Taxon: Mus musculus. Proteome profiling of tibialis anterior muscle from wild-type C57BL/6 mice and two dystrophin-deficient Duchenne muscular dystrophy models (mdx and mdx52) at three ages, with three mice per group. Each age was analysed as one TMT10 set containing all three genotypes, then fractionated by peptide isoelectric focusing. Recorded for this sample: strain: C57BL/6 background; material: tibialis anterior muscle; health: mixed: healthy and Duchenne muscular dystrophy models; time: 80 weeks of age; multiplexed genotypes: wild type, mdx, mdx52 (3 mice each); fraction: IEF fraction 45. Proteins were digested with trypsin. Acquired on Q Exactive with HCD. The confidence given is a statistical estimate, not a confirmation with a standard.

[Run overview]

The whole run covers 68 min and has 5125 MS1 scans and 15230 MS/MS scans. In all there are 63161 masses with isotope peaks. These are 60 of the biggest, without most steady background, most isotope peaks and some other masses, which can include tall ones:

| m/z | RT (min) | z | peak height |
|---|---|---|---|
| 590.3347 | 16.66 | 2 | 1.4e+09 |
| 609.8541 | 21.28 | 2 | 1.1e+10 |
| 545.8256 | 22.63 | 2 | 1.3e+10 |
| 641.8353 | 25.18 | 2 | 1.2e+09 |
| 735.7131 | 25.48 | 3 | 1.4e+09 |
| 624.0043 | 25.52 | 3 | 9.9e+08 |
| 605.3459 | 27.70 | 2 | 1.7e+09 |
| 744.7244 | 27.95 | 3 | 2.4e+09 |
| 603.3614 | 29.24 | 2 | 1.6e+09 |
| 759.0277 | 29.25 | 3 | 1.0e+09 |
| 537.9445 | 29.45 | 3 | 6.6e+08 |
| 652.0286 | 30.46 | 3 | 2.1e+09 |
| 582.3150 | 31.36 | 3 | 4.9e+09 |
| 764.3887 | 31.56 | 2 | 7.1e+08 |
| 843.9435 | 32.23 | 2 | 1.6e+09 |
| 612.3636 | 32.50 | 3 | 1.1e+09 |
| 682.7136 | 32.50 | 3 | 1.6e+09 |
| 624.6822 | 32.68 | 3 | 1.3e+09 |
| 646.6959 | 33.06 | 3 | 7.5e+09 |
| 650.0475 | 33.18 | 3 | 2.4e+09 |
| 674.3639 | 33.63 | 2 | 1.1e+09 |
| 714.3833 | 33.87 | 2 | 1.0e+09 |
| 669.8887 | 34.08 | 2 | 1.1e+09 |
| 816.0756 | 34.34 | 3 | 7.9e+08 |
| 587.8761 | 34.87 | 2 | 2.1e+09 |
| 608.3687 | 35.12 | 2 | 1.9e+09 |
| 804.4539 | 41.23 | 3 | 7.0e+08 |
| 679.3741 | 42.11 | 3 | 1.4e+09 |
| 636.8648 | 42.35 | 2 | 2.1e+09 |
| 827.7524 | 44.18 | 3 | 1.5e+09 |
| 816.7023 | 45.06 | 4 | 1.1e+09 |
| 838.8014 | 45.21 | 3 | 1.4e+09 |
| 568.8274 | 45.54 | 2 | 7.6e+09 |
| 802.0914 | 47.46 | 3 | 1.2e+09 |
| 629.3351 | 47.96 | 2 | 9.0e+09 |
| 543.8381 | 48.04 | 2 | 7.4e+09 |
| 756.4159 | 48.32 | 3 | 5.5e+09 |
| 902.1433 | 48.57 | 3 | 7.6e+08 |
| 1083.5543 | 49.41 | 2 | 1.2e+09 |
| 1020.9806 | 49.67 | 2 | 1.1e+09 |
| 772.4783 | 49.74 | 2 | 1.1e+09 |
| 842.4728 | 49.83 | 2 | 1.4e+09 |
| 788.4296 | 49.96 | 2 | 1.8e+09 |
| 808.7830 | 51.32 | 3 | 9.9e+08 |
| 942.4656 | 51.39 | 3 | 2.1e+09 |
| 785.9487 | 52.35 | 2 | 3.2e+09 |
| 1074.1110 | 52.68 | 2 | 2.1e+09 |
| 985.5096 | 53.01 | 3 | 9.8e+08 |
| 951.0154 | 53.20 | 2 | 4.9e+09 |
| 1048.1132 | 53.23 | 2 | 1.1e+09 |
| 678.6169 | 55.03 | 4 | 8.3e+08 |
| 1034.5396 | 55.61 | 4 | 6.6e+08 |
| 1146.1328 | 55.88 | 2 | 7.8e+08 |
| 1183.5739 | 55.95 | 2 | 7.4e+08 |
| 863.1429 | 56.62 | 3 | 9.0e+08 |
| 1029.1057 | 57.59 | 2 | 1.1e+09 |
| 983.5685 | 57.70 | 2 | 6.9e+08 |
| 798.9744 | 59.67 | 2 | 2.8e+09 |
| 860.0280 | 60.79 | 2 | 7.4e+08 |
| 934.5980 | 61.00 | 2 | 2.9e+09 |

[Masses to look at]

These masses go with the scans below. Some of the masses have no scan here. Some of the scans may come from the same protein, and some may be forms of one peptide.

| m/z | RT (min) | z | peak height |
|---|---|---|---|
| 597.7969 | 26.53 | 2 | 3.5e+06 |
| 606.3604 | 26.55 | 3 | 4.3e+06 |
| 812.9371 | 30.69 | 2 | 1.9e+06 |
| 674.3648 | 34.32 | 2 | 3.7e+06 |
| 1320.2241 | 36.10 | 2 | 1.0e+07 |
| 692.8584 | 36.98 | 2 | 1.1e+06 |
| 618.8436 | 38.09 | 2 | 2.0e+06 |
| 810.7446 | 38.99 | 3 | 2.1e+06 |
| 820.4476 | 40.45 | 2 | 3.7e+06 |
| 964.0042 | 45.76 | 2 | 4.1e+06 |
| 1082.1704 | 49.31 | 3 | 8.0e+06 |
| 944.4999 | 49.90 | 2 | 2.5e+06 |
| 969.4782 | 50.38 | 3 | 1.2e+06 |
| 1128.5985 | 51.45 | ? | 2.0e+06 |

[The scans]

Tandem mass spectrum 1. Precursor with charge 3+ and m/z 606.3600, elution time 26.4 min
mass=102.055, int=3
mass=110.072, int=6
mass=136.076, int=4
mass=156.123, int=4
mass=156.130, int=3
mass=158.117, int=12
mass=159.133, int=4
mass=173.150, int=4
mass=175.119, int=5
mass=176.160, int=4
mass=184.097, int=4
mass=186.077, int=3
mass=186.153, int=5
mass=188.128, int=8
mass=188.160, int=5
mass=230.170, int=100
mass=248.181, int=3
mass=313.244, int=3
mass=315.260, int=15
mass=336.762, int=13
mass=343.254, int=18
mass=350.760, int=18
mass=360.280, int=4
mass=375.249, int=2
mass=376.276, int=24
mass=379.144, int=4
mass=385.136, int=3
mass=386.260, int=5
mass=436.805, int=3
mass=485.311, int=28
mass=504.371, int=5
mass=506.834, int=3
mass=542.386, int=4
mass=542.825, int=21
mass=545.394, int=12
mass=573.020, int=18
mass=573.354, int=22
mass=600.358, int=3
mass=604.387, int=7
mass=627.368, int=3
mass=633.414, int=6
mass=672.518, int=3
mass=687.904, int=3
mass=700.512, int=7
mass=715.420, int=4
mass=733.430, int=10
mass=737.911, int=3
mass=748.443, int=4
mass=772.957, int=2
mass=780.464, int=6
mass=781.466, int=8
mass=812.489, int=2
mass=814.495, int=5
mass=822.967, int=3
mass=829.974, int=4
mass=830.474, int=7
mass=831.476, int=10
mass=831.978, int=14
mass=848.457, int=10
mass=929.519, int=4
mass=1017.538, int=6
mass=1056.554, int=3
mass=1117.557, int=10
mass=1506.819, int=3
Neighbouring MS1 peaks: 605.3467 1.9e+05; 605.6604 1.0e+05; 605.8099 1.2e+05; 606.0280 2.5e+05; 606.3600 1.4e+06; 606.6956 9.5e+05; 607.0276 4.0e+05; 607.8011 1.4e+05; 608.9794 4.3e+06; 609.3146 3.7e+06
Peak annotations: 102.055 (imm E); 230.170 (tag ion); 315.260 (a1); 343.254 (b1); 350.760 (b2²⁺); 376.276 (y1); 385.136 (int(PGDD)); 485.311 (b5²⁺); 542.825 (b6²⁺); 600.358 (parent-H2O³⁺); 604.387 (y2); 627.368 (int(K[+229.1629]PGD)); 672.518 (a2); 700.512 (b2); 715.420 (y3-H2O); 733.430 (y3); 737.911 (y8²⁺); 848.457 (y4); 1117.557 (y7)
Peptide call: [+229.1629]-IK[+229.1629]PGDDEK[+100.0160]K[+229.1629] (probable)

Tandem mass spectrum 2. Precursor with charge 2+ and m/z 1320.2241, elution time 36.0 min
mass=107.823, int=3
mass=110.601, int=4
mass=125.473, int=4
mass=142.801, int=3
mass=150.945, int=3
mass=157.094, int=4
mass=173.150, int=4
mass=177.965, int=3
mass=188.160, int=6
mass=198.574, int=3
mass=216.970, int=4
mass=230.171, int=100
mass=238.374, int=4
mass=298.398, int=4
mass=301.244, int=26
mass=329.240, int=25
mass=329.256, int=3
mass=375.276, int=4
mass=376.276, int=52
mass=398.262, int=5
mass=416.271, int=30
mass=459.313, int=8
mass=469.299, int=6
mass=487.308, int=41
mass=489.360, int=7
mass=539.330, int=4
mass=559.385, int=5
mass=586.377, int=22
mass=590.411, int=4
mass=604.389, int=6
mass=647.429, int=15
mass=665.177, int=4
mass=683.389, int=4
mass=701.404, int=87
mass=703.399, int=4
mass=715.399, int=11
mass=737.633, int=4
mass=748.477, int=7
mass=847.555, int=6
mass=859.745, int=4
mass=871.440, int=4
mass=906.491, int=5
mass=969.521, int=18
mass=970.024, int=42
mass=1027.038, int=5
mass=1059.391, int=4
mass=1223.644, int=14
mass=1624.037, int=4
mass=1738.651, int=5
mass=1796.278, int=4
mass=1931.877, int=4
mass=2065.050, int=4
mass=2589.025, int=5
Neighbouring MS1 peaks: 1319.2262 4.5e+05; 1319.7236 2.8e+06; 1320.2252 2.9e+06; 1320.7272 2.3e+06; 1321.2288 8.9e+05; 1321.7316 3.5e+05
Peak annotations: 230.171 (tag ion); 301.244 (a1); 329.240 (b1); 376.276 (y1); 398.262 (b2-H2O); 416.271 (b2); 459.313 (a3); 469.299 (b3-H2O); 487.308 (b3); 489.360 (y2); 586.377 (b4); 590.411 (y3); 647.429 (y4); 683.389 (b5-H2O); 701.404 (b5); 748.477 (y5); 969.521 (y15²⁺); 970.024 (y15²⁺ 13C); 1027.038 (y16²⁺); 1223.644 (y9)
Peptide call: [+229.1629]-VSAVN[+0.9840]GAGK[+229.1629]GDSC[+57.0215]EVTGTIK[+229.1629] selected as M+1 (probable)

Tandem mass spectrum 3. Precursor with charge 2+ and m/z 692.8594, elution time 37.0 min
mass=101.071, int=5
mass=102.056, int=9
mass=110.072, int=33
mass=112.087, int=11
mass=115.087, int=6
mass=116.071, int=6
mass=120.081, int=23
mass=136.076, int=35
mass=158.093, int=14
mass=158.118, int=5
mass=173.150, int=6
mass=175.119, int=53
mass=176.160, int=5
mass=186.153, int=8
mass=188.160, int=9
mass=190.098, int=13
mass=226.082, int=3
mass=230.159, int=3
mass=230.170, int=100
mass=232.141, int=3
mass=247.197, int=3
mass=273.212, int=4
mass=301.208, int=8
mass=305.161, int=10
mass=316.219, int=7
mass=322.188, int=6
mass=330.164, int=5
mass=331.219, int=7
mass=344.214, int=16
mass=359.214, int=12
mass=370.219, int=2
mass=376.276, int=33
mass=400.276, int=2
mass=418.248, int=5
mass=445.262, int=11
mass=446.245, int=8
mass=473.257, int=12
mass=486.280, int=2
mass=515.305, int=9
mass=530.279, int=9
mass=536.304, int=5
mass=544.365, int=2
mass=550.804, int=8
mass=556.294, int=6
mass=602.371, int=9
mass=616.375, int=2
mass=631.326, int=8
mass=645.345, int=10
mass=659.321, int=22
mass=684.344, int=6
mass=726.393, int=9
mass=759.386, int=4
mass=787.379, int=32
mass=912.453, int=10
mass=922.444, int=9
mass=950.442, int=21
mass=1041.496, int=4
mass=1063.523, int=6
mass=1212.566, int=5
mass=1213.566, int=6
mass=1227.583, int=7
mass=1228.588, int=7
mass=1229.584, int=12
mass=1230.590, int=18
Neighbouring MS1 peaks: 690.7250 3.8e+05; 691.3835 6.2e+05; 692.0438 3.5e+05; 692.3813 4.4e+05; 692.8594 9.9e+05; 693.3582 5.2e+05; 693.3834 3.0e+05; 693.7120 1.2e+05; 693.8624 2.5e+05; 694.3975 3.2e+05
Peak annotations: 101.071 (imm Q); 102.056 (imm E); 112.087 (imm R-NH3); 120.081 (imm F); 136.076 (imm Y); 158.093 (y1-NH3); 175.119 (y1); 230.170 (tag ion); 305.161 (y2-NH3); 316.219 (a1); 322.188 (y2); 344.214 (b1); 418.248 (y3-NH3); 445.262 (a2); 473.257 (b2); 530.279 (b3); 631.326 (a4); 659.321 (b4); 684.344 (parent-NH3²⁺); 726.393 (y5); 759.386 (a5); 787.379 (b5); 912.453 (y7); 922.444 (a6); 950.442 (b6); 1041.496 (y8); 1063.523 (b7)
Peptide call: [+229.1629]-NEGEQYLFR (secure)

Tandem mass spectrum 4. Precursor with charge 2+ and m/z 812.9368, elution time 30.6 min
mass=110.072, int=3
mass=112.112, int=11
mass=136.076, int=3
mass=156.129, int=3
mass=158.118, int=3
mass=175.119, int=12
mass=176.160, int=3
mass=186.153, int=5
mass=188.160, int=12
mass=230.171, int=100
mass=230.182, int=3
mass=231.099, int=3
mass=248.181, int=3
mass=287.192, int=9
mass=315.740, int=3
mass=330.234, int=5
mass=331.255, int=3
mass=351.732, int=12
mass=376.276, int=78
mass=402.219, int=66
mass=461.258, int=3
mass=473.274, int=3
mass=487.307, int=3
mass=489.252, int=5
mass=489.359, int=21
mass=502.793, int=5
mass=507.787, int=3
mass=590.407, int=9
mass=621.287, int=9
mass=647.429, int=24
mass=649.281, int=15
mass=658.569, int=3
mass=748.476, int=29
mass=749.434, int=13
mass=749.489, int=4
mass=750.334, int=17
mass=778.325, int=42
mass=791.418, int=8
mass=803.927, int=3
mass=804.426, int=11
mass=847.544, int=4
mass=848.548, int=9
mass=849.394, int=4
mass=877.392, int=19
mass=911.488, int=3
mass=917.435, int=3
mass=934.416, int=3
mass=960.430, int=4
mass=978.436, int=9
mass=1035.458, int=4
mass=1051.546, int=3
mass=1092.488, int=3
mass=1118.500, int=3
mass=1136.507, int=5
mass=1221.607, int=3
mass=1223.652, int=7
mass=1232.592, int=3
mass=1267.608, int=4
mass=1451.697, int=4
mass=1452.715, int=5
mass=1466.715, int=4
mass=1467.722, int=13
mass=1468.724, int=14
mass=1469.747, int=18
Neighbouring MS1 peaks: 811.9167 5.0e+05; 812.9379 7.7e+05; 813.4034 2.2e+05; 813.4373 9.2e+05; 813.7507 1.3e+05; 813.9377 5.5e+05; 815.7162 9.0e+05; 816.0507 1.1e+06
Peak annotations: 230.171 (tag ion); 287.192 (b1); 376.276 (y1); 402.219 (b2); 461.258 (a3); 489.252 (b3); 489.359 (y2); 590.407 (y3); 621.287 (a4); 647.429 (y4); 649.281 (b4); 748.476 (y5); 750.334 (a5); 778.325 (b5); 803.927 (parent-H2O²⁺); 804.426 (parent-NH3²⁺); 847.544 (y6); 849.394 (a6); 877.392 (b6); 960.430 (b7-H2O); 978.436 (b7); 1035.458 (b8); 1118.500 (b9-H2O); 1136.507 (b9); 1223.652 (y9)
Peptide call: [+229.1629]-GDSC[+57.0215]EVTGTIK[+229.1629] (secure)

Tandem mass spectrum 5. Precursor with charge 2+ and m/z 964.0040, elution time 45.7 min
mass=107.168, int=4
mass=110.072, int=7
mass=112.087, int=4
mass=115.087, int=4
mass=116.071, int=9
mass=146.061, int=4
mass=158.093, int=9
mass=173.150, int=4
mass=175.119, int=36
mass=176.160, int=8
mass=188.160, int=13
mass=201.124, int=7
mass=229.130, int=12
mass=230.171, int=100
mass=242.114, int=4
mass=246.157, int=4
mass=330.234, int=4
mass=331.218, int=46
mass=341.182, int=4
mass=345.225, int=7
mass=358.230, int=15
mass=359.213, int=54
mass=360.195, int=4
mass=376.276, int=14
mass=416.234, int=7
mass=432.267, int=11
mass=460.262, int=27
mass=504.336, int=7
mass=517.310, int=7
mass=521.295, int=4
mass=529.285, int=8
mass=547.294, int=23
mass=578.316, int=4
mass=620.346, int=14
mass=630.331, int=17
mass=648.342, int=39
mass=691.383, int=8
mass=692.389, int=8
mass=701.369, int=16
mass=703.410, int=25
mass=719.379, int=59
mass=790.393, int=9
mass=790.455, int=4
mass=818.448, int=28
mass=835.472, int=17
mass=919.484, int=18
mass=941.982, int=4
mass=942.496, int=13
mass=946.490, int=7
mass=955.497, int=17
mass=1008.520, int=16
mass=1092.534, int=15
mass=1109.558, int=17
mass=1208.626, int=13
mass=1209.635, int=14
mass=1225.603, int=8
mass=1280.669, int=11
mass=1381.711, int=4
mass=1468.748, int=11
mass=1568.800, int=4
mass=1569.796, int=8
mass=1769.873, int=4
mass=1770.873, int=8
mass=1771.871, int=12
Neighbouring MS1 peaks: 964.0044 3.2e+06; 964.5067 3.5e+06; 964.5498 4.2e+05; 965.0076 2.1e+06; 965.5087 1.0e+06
Peak annotations: 112.087 (imm R-NH3); 158.093 (y1-NH3); 175.119 (y1); 201.124 (int(TV)); 229.130 (y2-NH3); 230.171 (tag ion); 246.157 (y2); 331.218 (a1); 345.225 (y3); 359.213 (b1); 432.267 (a2); 460.262 (b2); 517.310 (y5); 529.285 (b3-H2O); 547.294 (b3); 620.346 (a4); 630.331 (b4-H2O); 648.342 (b4); 691.383 (a5); 701.369 (b5-H2O); 703.410 (y7); 719.379 (b5); 790.455 (a6); 818.448 (b6); 919.484 (y9); 955.497 (parent-NH3²⁺); 1008.520 (b7); 1092.534 (y10-NH3); 1109.558 (y10); 1208.626 (y11); 1209.635 (y11 13C); 1568.800 (y15); 1569.796 (y15 13C)
Peptide call: [+229.1629]-ETSTAVW[+3.9949]SEVSATVAR (probable)

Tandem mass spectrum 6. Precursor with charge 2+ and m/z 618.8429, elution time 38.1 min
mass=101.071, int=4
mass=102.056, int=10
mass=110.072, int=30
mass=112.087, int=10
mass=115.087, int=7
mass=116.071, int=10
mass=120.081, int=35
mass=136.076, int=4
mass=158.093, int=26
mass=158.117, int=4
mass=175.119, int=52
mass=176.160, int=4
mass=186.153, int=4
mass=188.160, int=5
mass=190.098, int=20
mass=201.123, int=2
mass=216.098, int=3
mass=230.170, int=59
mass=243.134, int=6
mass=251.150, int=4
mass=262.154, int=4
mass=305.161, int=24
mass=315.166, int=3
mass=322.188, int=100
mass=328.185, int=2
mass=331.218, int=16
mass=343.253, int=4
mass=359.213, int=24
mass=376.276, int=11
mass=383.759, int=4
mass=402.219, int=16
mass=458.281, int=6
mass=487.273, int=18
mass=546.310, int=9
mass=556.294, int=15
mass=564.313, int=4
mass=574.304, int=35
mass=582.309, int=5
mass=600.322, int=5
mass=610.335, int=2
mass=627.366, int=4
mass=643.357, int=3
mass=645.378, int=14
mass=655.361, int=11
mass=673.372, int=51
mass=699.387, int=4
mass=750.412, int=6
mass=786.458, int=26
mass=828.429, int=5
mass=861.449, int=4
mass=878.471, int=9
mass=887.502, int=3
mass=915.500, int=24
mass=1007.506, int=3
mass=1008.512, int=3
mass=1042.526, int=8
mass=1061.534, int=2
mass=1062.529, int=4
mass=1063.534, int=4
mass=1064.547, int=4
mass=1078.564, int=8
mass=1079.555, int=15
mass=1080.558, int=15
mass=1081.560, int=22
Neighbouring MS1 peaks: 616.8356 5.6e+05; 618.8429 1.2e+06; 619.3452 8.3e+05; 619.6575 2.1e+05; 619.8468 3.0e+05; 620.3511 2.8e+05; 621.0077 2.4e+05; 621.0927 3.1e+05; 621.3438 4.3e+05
Peak annotations: 101.071 (imm Q); 102.056 (imm E); 112.087 (imm R-NH3); 120.081 (imm F); 158.093 (y1-NH3); 175.119 (y1); 216.098 (int(QS)); 230.170 (tag ion); 243.134 (int(LE)); 305.161 (y2-NH3); 315.166 (int(QSV)); 322.188 (y2); 331.218 (a1); 359.213 (b1); 487.273 (b2); 546.310 (a3); 556.294 (b3-H2O); 564.313 (y4); 574.304 (b3); 610.335 (parent-NH3²⁺); 645.378 (y5-H2O); 655.361 (b4-H2O); 673.372 (b4); 750.412 (y6); 786.458 (b5); 861.449 (y7-NH3); 878.471 (y7); 887.502 (a6); 915.500 (b6)
Peptide call: [+229.1629]-EQSVLEFR (secure)

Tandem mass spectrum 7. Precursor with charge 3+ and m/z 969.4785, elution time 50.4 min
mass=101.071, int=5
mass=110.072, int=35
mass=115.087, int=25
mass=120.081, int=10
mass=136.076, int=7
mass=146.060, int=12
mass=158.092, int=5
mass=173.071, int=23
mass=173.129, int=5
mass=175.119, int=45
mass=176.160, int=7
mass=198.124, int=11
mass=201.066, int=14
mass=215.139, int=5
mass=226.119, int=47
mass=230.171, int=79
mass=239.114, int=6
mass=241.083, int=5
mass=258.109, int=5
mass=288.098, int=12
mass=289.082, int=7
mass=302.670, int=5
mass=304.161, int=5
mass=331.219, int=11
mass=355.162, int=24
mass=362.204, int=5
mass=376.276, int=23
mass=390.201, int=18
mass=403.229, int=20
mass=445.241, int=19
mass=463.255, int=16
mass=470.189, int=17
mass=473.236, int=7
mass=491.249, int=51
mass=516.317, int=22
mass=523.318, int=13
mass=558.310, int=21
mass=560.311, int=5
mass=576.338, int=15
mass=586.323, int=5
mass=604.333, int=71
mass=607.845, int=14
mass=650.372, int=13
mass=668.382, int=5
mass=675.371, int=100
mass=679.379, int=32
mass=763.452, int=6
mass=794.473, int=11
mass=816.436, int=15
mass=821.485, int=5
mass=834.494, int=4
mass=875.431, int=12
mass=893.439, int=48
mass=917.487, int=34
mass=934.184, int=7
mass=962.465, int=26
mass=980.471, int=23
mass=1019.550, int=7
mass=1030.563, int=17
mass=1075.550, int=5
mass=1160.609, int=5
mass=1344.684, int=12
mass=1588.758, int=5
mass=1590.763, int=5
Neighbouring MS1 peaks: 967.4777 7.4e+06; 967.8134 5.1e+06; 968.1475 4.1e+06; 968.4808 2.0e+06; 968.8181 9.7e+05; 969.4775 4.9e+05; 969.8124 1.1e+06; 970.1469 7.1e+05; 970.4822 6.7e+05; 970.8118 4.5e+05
Peak annotations: 101.071 (imm Q); 110.072 (imm H); 136.076 (imm Y); 158.092 (y1-NH3); 175.119 (y1); 198.124 (int(PQ-CO)); 215.139 (int(TL)); 226.119 (int(PQ)); 230.171 (tag ion); 239.114 (int(TH)); 258.109 (int(QE)); 304.161 (y2); 355.162 (int(PQE)); 362.204 (a1); 390.201 (b1); 403.229 (y3); 463.255 (a2); 470.189 (int(PQED)); 473.236 (b2-H2O); 491.249 (b2); 516.317 (y4); 576.338 (a3); 586.323 (b3-H2O); 604.333 (b3); 675.371 (b4); 679.379 (y5); 816.436 (y6); 875.431 (b5-H2O); 893.439 (b5); 917.487 (y7); 962.465 (b6-H2O); 980.471 (b6); 1030.563 (y8); 1075.550 (b7-H2O); 1344.684 (y12); 1588.758 (y14)
Peptide call: [+229.1629]-C[+57.0215]TLAW[+31.9898]SLPQEDGGAEITHYIVER (probable)

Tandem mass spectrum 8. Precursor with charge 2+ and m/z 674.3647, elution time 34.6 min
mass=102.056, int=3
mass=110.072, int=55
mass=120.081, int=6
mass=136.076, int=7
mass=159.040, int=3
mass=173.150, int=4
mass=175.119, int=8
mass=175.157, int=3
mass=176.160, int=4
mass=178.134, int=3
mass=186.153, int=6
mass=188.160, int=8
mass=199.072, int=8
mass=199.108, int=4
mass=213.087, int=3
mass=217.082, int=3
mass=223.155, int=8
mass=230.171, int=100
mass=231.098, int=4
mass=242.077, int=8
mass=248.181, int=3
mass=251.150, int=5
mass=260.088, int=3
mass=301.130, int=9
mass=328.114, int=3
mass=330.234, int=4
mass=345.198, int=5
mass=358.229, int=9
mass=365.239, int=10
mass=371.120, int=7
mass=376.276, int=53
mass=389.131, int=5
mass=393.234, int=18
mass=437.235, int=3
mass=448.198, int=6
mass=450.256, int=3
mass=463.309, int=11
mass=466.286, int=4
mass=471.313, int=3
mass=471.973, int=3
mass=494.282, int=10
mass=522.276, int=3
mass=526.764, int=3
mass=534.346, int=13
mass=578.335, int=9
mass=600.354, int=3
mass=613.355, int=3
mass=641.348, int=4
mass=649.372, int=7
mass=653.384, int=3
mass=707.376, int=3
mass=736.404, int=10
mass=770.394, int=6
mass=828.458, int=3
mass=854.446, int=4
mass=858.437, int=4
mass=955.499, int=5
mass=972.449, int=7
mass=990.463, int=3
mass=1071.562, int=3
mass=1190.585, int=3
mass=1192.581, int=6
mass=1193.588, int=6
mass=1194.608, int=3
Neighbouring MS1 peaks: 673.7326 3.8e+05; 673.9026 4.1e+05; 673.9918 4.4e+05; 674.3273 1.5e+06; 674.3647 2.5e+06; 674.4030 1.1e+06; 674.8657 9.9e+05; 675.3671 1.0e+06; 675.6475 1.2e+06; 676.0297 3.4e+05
Peak annotations: 102.056 (imm E); 120.081 (imm F); 136.076 (imm Y); 230.171 (tag ion); 365.239 (a1); 376.276 (y1); 393.234 (b1); 466.286 (a2); 494.282 (b2); 578.335 (y3); 613.355 (a3); 641.348 (b3); 707.376 (y4); 770.394 (b4); 854.446 (y5); 955.499 (y6); 972.449 (b6)
Peptide call: [+229.1629]-YTFESDK[+229.1629] (secure)

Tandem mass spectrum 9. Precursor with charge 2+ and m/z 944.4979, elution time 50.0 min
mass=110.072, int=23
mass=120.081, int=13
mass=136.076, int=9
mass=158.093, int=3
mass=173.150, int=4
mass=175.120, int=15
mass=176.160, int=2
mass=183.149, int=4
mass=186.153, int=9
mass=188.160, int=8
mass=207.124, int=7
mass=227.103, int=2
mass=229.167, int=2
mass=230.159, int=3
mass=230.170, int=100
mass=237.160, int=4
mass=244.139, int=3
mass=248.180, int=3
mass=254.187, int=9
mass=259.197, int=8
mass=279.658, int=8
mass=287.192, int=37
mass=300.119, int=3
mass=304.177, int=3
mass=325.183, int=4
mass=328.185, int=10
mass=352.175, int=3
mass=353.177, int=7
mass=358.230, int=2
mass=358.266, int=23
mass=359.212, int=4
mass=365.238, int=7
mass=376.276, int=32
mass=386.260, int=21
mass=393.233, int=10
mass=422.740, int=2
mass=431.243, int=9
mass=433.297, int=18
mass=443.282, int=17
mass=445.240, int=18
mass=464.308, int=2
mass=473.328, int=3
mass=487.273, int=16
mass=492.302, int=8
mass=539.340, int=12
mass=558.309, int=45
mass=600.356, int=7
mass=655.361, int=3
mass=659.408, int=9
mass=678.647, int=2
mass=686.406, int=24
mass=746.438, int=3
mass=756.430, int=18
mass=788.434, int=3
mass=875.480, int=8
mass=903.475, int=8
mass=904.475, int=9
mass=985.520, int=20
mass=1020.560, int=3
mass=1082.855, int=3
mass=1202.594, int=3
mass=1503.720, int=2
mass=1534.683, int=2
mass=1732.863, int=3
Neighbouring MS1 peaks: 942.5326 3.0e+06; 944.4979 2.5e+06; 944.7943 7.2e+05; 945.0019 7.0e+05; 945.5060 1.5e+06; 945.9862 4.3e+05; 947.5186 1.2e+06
Peak annotations: 120.081 (imm F); 136.076 (imm Y); 230.170 (tag ion); 259.197 (a1); 287.192 (b1); 300.119 (int(PSD)); 358.266 (a2); 376.276 (y1); 386.260 (b2); 443.282 (b3); 539.340 (y2); 686.406 (y3); 756.430 (b6-H2O); 875.480 (a7); 903.475 (b7); 904.475 (b7 13C); 985.520 (y6); 1202.594 (b10)
Peptide call: [+229.1629]-GVGPFSEPSDFYK[+229.1629] (secure)

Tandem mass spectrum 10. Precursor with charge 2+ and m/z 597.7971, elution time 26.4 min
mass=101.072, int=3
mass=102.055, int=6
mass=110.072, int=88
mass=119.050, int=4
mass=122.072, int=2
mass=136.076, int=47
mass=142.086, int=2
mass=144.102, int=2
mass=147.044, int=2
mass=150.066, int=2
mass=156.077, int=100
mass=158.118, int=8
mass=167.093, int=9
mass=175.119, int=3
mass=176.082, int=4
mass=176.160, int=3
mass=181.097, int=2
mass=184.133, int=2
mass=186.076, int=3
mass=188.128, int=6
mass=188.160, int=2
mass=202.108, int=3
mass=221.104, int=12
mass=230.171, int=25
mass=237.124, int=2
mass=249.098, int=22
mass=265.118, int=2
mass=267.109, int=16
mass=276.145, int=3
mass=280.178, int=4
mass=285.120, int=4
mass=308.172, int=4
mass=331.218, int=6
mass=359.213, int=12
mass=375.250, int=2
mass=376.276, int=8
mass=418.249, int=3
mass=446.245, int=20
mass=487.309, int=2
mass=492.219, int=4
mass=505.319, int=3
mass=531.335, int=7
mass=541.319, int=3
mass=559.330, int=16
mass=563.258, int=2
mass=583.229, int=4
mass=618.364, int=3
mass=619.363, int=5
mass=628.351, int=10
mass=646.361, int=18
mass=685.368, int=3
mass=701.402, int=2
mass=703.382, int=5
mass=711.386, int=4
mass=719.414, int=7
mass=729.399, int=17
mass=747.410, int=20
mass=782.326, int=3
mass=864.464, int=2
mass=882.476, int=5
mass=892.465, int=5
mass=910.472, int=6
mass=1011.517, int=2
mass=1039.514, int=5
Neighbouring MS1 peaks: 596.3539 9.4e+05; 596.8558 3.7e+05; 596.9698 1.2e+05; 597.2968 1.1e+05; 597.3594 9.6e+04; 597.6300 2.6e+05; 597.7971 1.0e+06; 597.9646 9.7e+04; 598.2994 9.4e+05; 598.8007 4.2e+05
Peak annotations: 102.055 (imm E); 110.072 (imm H); 136.076 (imm Y); 156.077 (y1); 230.171 (tag ion); 237.124 (int(TY-CO)); 265.118 (int(TY)); 267.109 (y2-H2O); 285.120 (y2); 331.218 (a1); 359.213 (b1); 418.249 (a2); 446.245 (b2); 531.335 (a3); 541.319 (b3-H2O); 559.330 (b3); 618.364 (a4); 628.351 (b4-H2O); 646.361 (b4); 719.414 (a5); 729.399 (b5-H2O); 747.410 (b5); 882.476 (a6); 892.465 (b6-H2O); 910.472 (b6); 1011.517 (a7); 1039.514 (b7)
Peptide call: [+229.1629]-ESLSTYEH (secure)

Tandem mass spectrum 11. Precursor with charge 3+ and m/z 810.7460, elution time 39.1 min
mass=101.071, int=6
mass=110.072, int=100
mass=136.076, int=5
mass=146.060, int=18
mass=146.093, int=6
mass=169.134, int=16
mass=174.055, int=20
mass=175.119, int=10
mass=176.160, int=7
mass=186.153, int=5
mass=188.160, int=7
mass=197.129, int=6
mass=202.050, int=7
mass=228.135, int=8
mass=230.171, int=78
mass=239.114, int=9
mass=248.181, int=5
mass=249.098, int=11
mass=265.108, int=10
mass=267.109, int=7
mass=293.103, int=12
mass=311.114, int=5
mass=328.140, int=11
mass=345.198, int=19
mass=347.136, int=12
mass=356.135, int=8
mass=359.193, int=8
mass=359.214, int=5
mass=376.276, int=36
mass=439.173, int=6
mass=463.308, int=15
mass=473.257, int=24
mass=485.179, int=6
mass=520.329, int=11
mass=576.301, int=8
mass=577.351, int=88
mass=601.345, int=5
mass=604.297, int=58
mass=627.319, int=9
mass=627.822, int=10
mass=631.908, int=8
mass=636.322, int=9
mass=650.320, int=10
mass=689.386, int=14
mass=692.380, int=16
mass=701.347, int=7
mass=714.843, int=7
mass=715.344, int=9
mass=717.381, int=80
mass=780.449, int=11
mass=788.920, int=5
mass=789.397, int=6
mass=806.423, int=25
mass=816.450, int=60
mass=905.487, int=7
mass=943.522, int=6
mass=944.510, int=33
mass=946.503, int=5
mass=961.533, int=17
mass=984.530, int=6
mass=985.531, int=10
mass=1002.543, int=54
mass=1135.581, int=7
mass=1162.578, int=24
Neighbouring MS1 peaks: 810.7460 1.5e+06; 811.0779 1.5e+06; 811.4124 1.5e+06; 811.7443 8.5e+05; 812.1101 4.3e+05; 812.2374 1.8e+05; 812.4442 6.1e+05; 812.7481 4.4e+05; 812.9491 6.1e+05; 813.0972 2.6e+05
Peak annotations: 101.071 (imm Q); 110.072 (imm H); 169.134 (int(PV-CO)); 197.129 (int(PV)); 228.135 (int(VQ)); 230.171 (tag ion); 239.114 (int(HE-CO)); 249.098 (int(HE-H2O)); 267.109 (int(HE)); 328.140 (int(W[+31.9898]H-CO)); 345.198 (b1); 347.136 (int(QW[+31.9898])); 356.135 (int(W[+31.9898]H)); 376.276 (y1); 463.308 (y2); 473.257 (b2); 485.179 (int(W[+31.9898]HE)); 520.329 (y3); 576.301 (a3); 577.351 (y4); 604.297 (b3); 650.320 (b8²⁺); 689.386 (a4); 692.380 (y5); 714.843 (b9²⁺); 715.344 (b9²⁺ 13C); 717.381 (b4); 789.397 (y6-NH3); 806.423 (y6); 816.450 (b5); 905.487 (y7); 944.510 (b6); 984.530 (y8-H2O); 1002.543 (y8); 1162.578 (b7)
Peptide call: [+229.1629]-DQMLVQW[+31.9898]HEPVNDGGSK[+229.1629] (probable)

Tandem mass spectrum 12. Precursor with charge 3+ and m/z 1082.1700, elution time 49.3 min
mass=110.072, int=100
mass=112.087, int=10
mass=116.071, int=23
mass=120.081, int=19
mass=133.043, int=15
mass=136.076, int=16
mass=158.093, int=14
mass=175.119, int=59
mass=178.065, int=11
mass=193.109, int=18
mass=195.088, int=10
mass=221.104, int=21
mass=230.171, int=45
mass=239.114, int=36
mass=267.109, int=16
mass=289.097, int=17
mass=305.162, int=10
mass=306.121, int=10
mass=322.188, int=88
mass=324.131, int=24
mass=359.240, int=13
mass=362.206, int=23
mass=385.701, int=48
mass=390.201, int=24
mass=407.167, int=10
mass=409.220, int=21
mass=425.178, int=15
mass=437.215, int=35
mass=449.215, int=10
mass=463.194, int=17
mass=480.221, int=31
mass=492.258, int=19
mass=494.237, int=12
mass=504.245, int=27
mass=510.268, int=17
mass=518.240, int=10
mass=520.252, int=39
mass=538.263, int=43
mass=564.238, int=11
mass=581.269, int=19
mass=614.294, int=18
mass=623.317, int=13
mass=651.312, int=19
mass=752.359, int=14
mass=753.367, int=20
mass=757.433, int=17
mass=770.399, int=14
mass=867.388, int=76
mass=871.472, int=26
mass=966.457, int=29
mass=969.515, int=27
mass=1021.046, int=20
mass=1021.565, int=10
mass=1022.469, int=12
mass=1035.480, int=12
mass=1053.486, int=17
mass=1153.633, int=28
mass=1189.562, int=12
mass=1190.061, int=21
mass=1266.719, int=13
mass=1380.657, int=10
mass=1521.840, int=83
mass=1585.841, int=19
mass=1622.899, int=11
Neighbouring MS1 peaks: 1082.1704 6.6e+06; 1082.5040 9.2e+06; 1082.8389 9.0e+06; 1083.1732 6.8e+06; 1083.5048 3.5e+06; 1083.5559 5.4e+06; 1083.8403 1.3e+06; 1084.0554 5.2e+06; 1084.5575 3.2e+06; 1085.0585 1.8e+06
Peak annotations: 112.087 (imm R-NH3); 120.081 (imm F); 133.043 (imm C(cam)); 136.076 (imm Y); 158.093 (y1-NH3); 175.119 (y1); 230.171 (tag ion); 289.097 (int(C[+57.0215]Q)); 305.162 (y2-NH3); 322.188 (y2); 362.206 (a1); 385.701 (y5²⁺); 390.201 (b1); 449.215 (int(RYE)); 504.245 (b2); 520.252 (y8²⁺); 564.238 (int(DRYE)); 614.294 (y4); 623.317 (a3); 651.312 (b3); 752.359 (b4); 753.367 (y5-NH3); 770.399 (y5); 867.388 (b5); 966.457 (b6); 1022.469 (y8-NH3); 1035.480 (b7-H2O); 1053.486 (b7); 1189.562 (y20²⁺); 1190.061 (y20²⁺ 13C); 1380.657 (y12-NH3)
Peptide call: [+229.1629]-C[+57.0215]NFTDVSE[+14.0157]C[+57.0215]QYTVTGLSPGDRYEFR (probable)

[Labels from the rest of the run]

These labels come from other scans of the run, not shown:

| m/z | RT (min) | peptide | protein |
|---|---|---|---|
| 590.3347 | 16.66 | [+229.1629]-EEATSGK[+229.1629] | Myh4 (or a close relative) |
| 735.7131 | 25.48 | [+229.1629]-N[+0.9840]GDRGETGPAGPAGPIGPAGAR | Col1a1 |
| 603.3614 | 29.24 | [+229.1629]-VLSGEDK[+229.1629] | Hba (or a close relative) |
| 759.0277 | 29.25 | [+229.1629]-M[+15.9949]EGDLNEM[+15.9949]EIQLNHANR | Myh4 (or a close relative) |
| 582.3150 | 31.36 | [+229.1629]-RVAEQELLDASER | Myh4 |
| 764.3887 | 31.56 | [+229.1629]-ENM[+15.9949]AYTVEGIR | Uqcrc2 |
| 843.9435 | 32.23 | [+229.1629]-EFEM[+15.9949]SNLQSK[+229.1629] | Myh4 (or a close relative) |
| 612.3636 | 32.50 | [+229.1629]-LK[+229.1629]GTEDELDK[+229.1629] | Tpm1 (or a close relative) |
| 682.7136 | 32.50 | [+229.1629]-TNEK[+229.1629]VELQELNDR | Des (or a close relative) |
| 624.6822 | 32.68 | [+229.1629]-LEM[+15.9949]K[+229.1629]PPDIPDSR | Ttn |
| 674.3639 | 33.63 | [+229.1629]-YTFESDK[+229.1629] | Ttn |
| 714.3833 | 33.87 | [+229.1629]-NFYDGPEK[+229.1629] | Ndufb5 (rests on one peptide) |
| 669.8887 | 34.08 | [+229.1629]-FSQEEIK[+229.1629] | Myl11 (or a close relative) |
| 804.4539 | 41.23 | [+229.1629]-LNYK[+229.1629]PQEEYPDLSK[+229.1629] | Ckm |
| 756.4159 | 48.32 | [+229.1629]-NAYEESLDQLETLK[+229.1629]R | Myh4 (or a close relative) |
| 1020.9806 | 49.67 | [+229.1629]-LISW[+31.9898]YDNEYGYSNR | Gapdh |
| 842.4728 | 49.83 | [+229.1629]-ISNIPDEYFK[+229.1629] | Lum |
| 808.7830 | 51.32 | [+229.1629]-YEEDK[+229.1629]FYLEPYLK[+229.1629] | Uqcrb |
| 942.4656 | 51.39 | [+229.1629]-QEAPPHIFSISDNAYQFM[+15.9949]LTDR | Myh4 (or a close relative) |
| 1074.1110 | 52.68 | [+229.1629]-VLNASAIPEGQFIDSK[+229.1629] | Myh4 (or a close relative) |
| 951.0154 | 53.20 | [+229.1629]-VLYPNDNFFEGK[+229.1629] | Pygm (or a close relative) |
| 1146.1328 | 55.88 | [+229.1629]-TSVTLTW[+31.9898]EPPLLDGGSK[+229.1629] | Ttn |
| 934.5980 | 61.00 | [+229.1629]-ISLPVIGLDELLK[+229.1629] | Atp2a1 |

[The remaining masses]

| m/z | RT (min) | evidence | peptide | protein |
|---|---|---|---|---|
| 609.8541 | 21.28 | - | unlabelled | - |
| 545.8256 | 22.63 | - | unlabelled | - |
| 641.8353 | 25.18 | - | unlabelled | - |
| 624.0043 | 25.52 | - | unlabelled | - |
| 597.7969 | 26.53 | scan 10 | [+229.1629]-ESLSTYEH | Ttn |
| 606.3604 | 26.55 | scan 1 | [+229.1629]-IK[+229.1629]PGDDEK[+100.0160]K[+229.1629] | Ttn |
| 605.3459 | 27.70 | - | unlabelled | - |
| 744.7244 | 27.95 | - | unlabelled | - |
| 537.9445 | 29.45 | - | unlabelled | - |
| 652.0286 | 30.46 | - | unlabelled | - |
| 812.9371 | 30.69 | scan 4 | [+229.1629]-GDSC[+57.0215]EVTGTIK[+229.1629] | Ttn |
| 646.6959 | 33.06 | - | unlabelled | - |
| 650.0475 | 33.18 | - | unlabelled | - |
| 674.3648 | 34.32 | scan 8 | [+229.1629]-YTFESDK[+229.1629] | Ttn |
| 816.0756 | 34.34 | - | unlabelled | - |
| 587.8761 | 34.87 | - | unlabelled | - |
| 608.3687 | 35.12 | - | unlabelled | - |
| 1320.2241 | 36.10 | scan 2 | [+229.1629]-VSAVN[+0.9840]GAGK[+229.1629]GDSC[+57.0215]EVTGTIK[+229.1629] selected as M+1 | Ttn |
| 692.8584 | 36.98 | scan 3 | [+229.1629]-NEGEQYLFR | Ttn |
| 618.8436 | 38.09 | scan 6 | [+229.1629]-EQSVLEFR | Ttn |
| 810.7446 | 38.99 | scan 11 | [+229.1629]-DQMLVQW[+31.9898]HEPVNDGGSK[+229.1629] | Ttn |
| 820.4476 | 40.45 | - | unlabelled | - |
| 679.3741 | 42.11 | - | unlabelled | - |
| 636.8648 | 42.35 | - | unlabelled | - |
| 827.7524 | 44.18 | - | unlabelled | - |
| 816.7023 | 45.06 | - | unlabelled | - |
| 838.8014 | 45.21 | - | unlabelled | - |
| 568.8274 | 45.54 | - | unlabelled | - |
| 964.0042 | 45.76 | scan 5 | [+229.1629]-ETSTAVW[+3.9949]SEVSATVAR | Ttn |
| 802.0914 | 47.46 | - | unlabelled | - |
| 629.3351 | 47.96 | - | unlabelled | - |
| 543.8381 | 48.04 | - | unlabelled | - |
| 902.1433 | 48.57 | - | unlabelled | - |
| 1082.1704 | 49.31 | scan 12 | [+229.1629]-C[+57.0215]NFTDVSE[+14.0157]C[+57.0215]QYTVTGLSPGDRYEFR | Ttn |
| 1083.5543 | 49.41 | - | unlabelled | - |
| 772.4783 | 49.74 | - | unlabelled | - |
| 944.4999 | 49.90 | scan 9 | [+229.1629]-GVGPFSEPSDFYK[+229.1629] | Ttn |
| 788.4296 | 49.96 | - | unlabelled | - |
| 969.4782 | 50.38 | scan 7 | [+229.1629]-C[+57.0215]TLAW[+31.9898]SLPQEDGGAEITHYIVER | Ttn |
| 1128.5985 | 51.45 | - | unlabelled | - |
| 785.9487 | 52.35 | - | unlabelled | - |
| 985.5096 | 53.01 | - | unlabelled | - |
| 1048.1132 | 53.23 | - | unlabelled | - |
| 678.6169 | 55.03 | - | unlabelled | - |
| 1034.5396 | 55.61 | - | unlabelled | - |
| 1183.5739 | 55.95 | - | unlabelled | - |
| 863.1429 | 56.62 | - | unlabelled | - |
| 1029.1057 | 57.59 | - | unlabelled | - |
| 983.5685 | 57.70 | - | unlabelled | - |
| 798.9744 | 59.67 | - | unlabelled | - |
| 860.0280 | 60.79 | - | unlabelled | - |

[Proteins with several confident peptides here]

- Scans 1, 2, 3, 4, 5, 6, 7, 8, 9, 10, 11 and 12: 12 peptides of Titin (Ttn, A2ASS6). These scans cover residues 26308-26324, 28400-28415, 28936-28948, 29316-29323, 29692-29716, 30117-30136, 30946-30968, 31489-31497, 33518-33533 and 34312-34319 of its 35213 residues.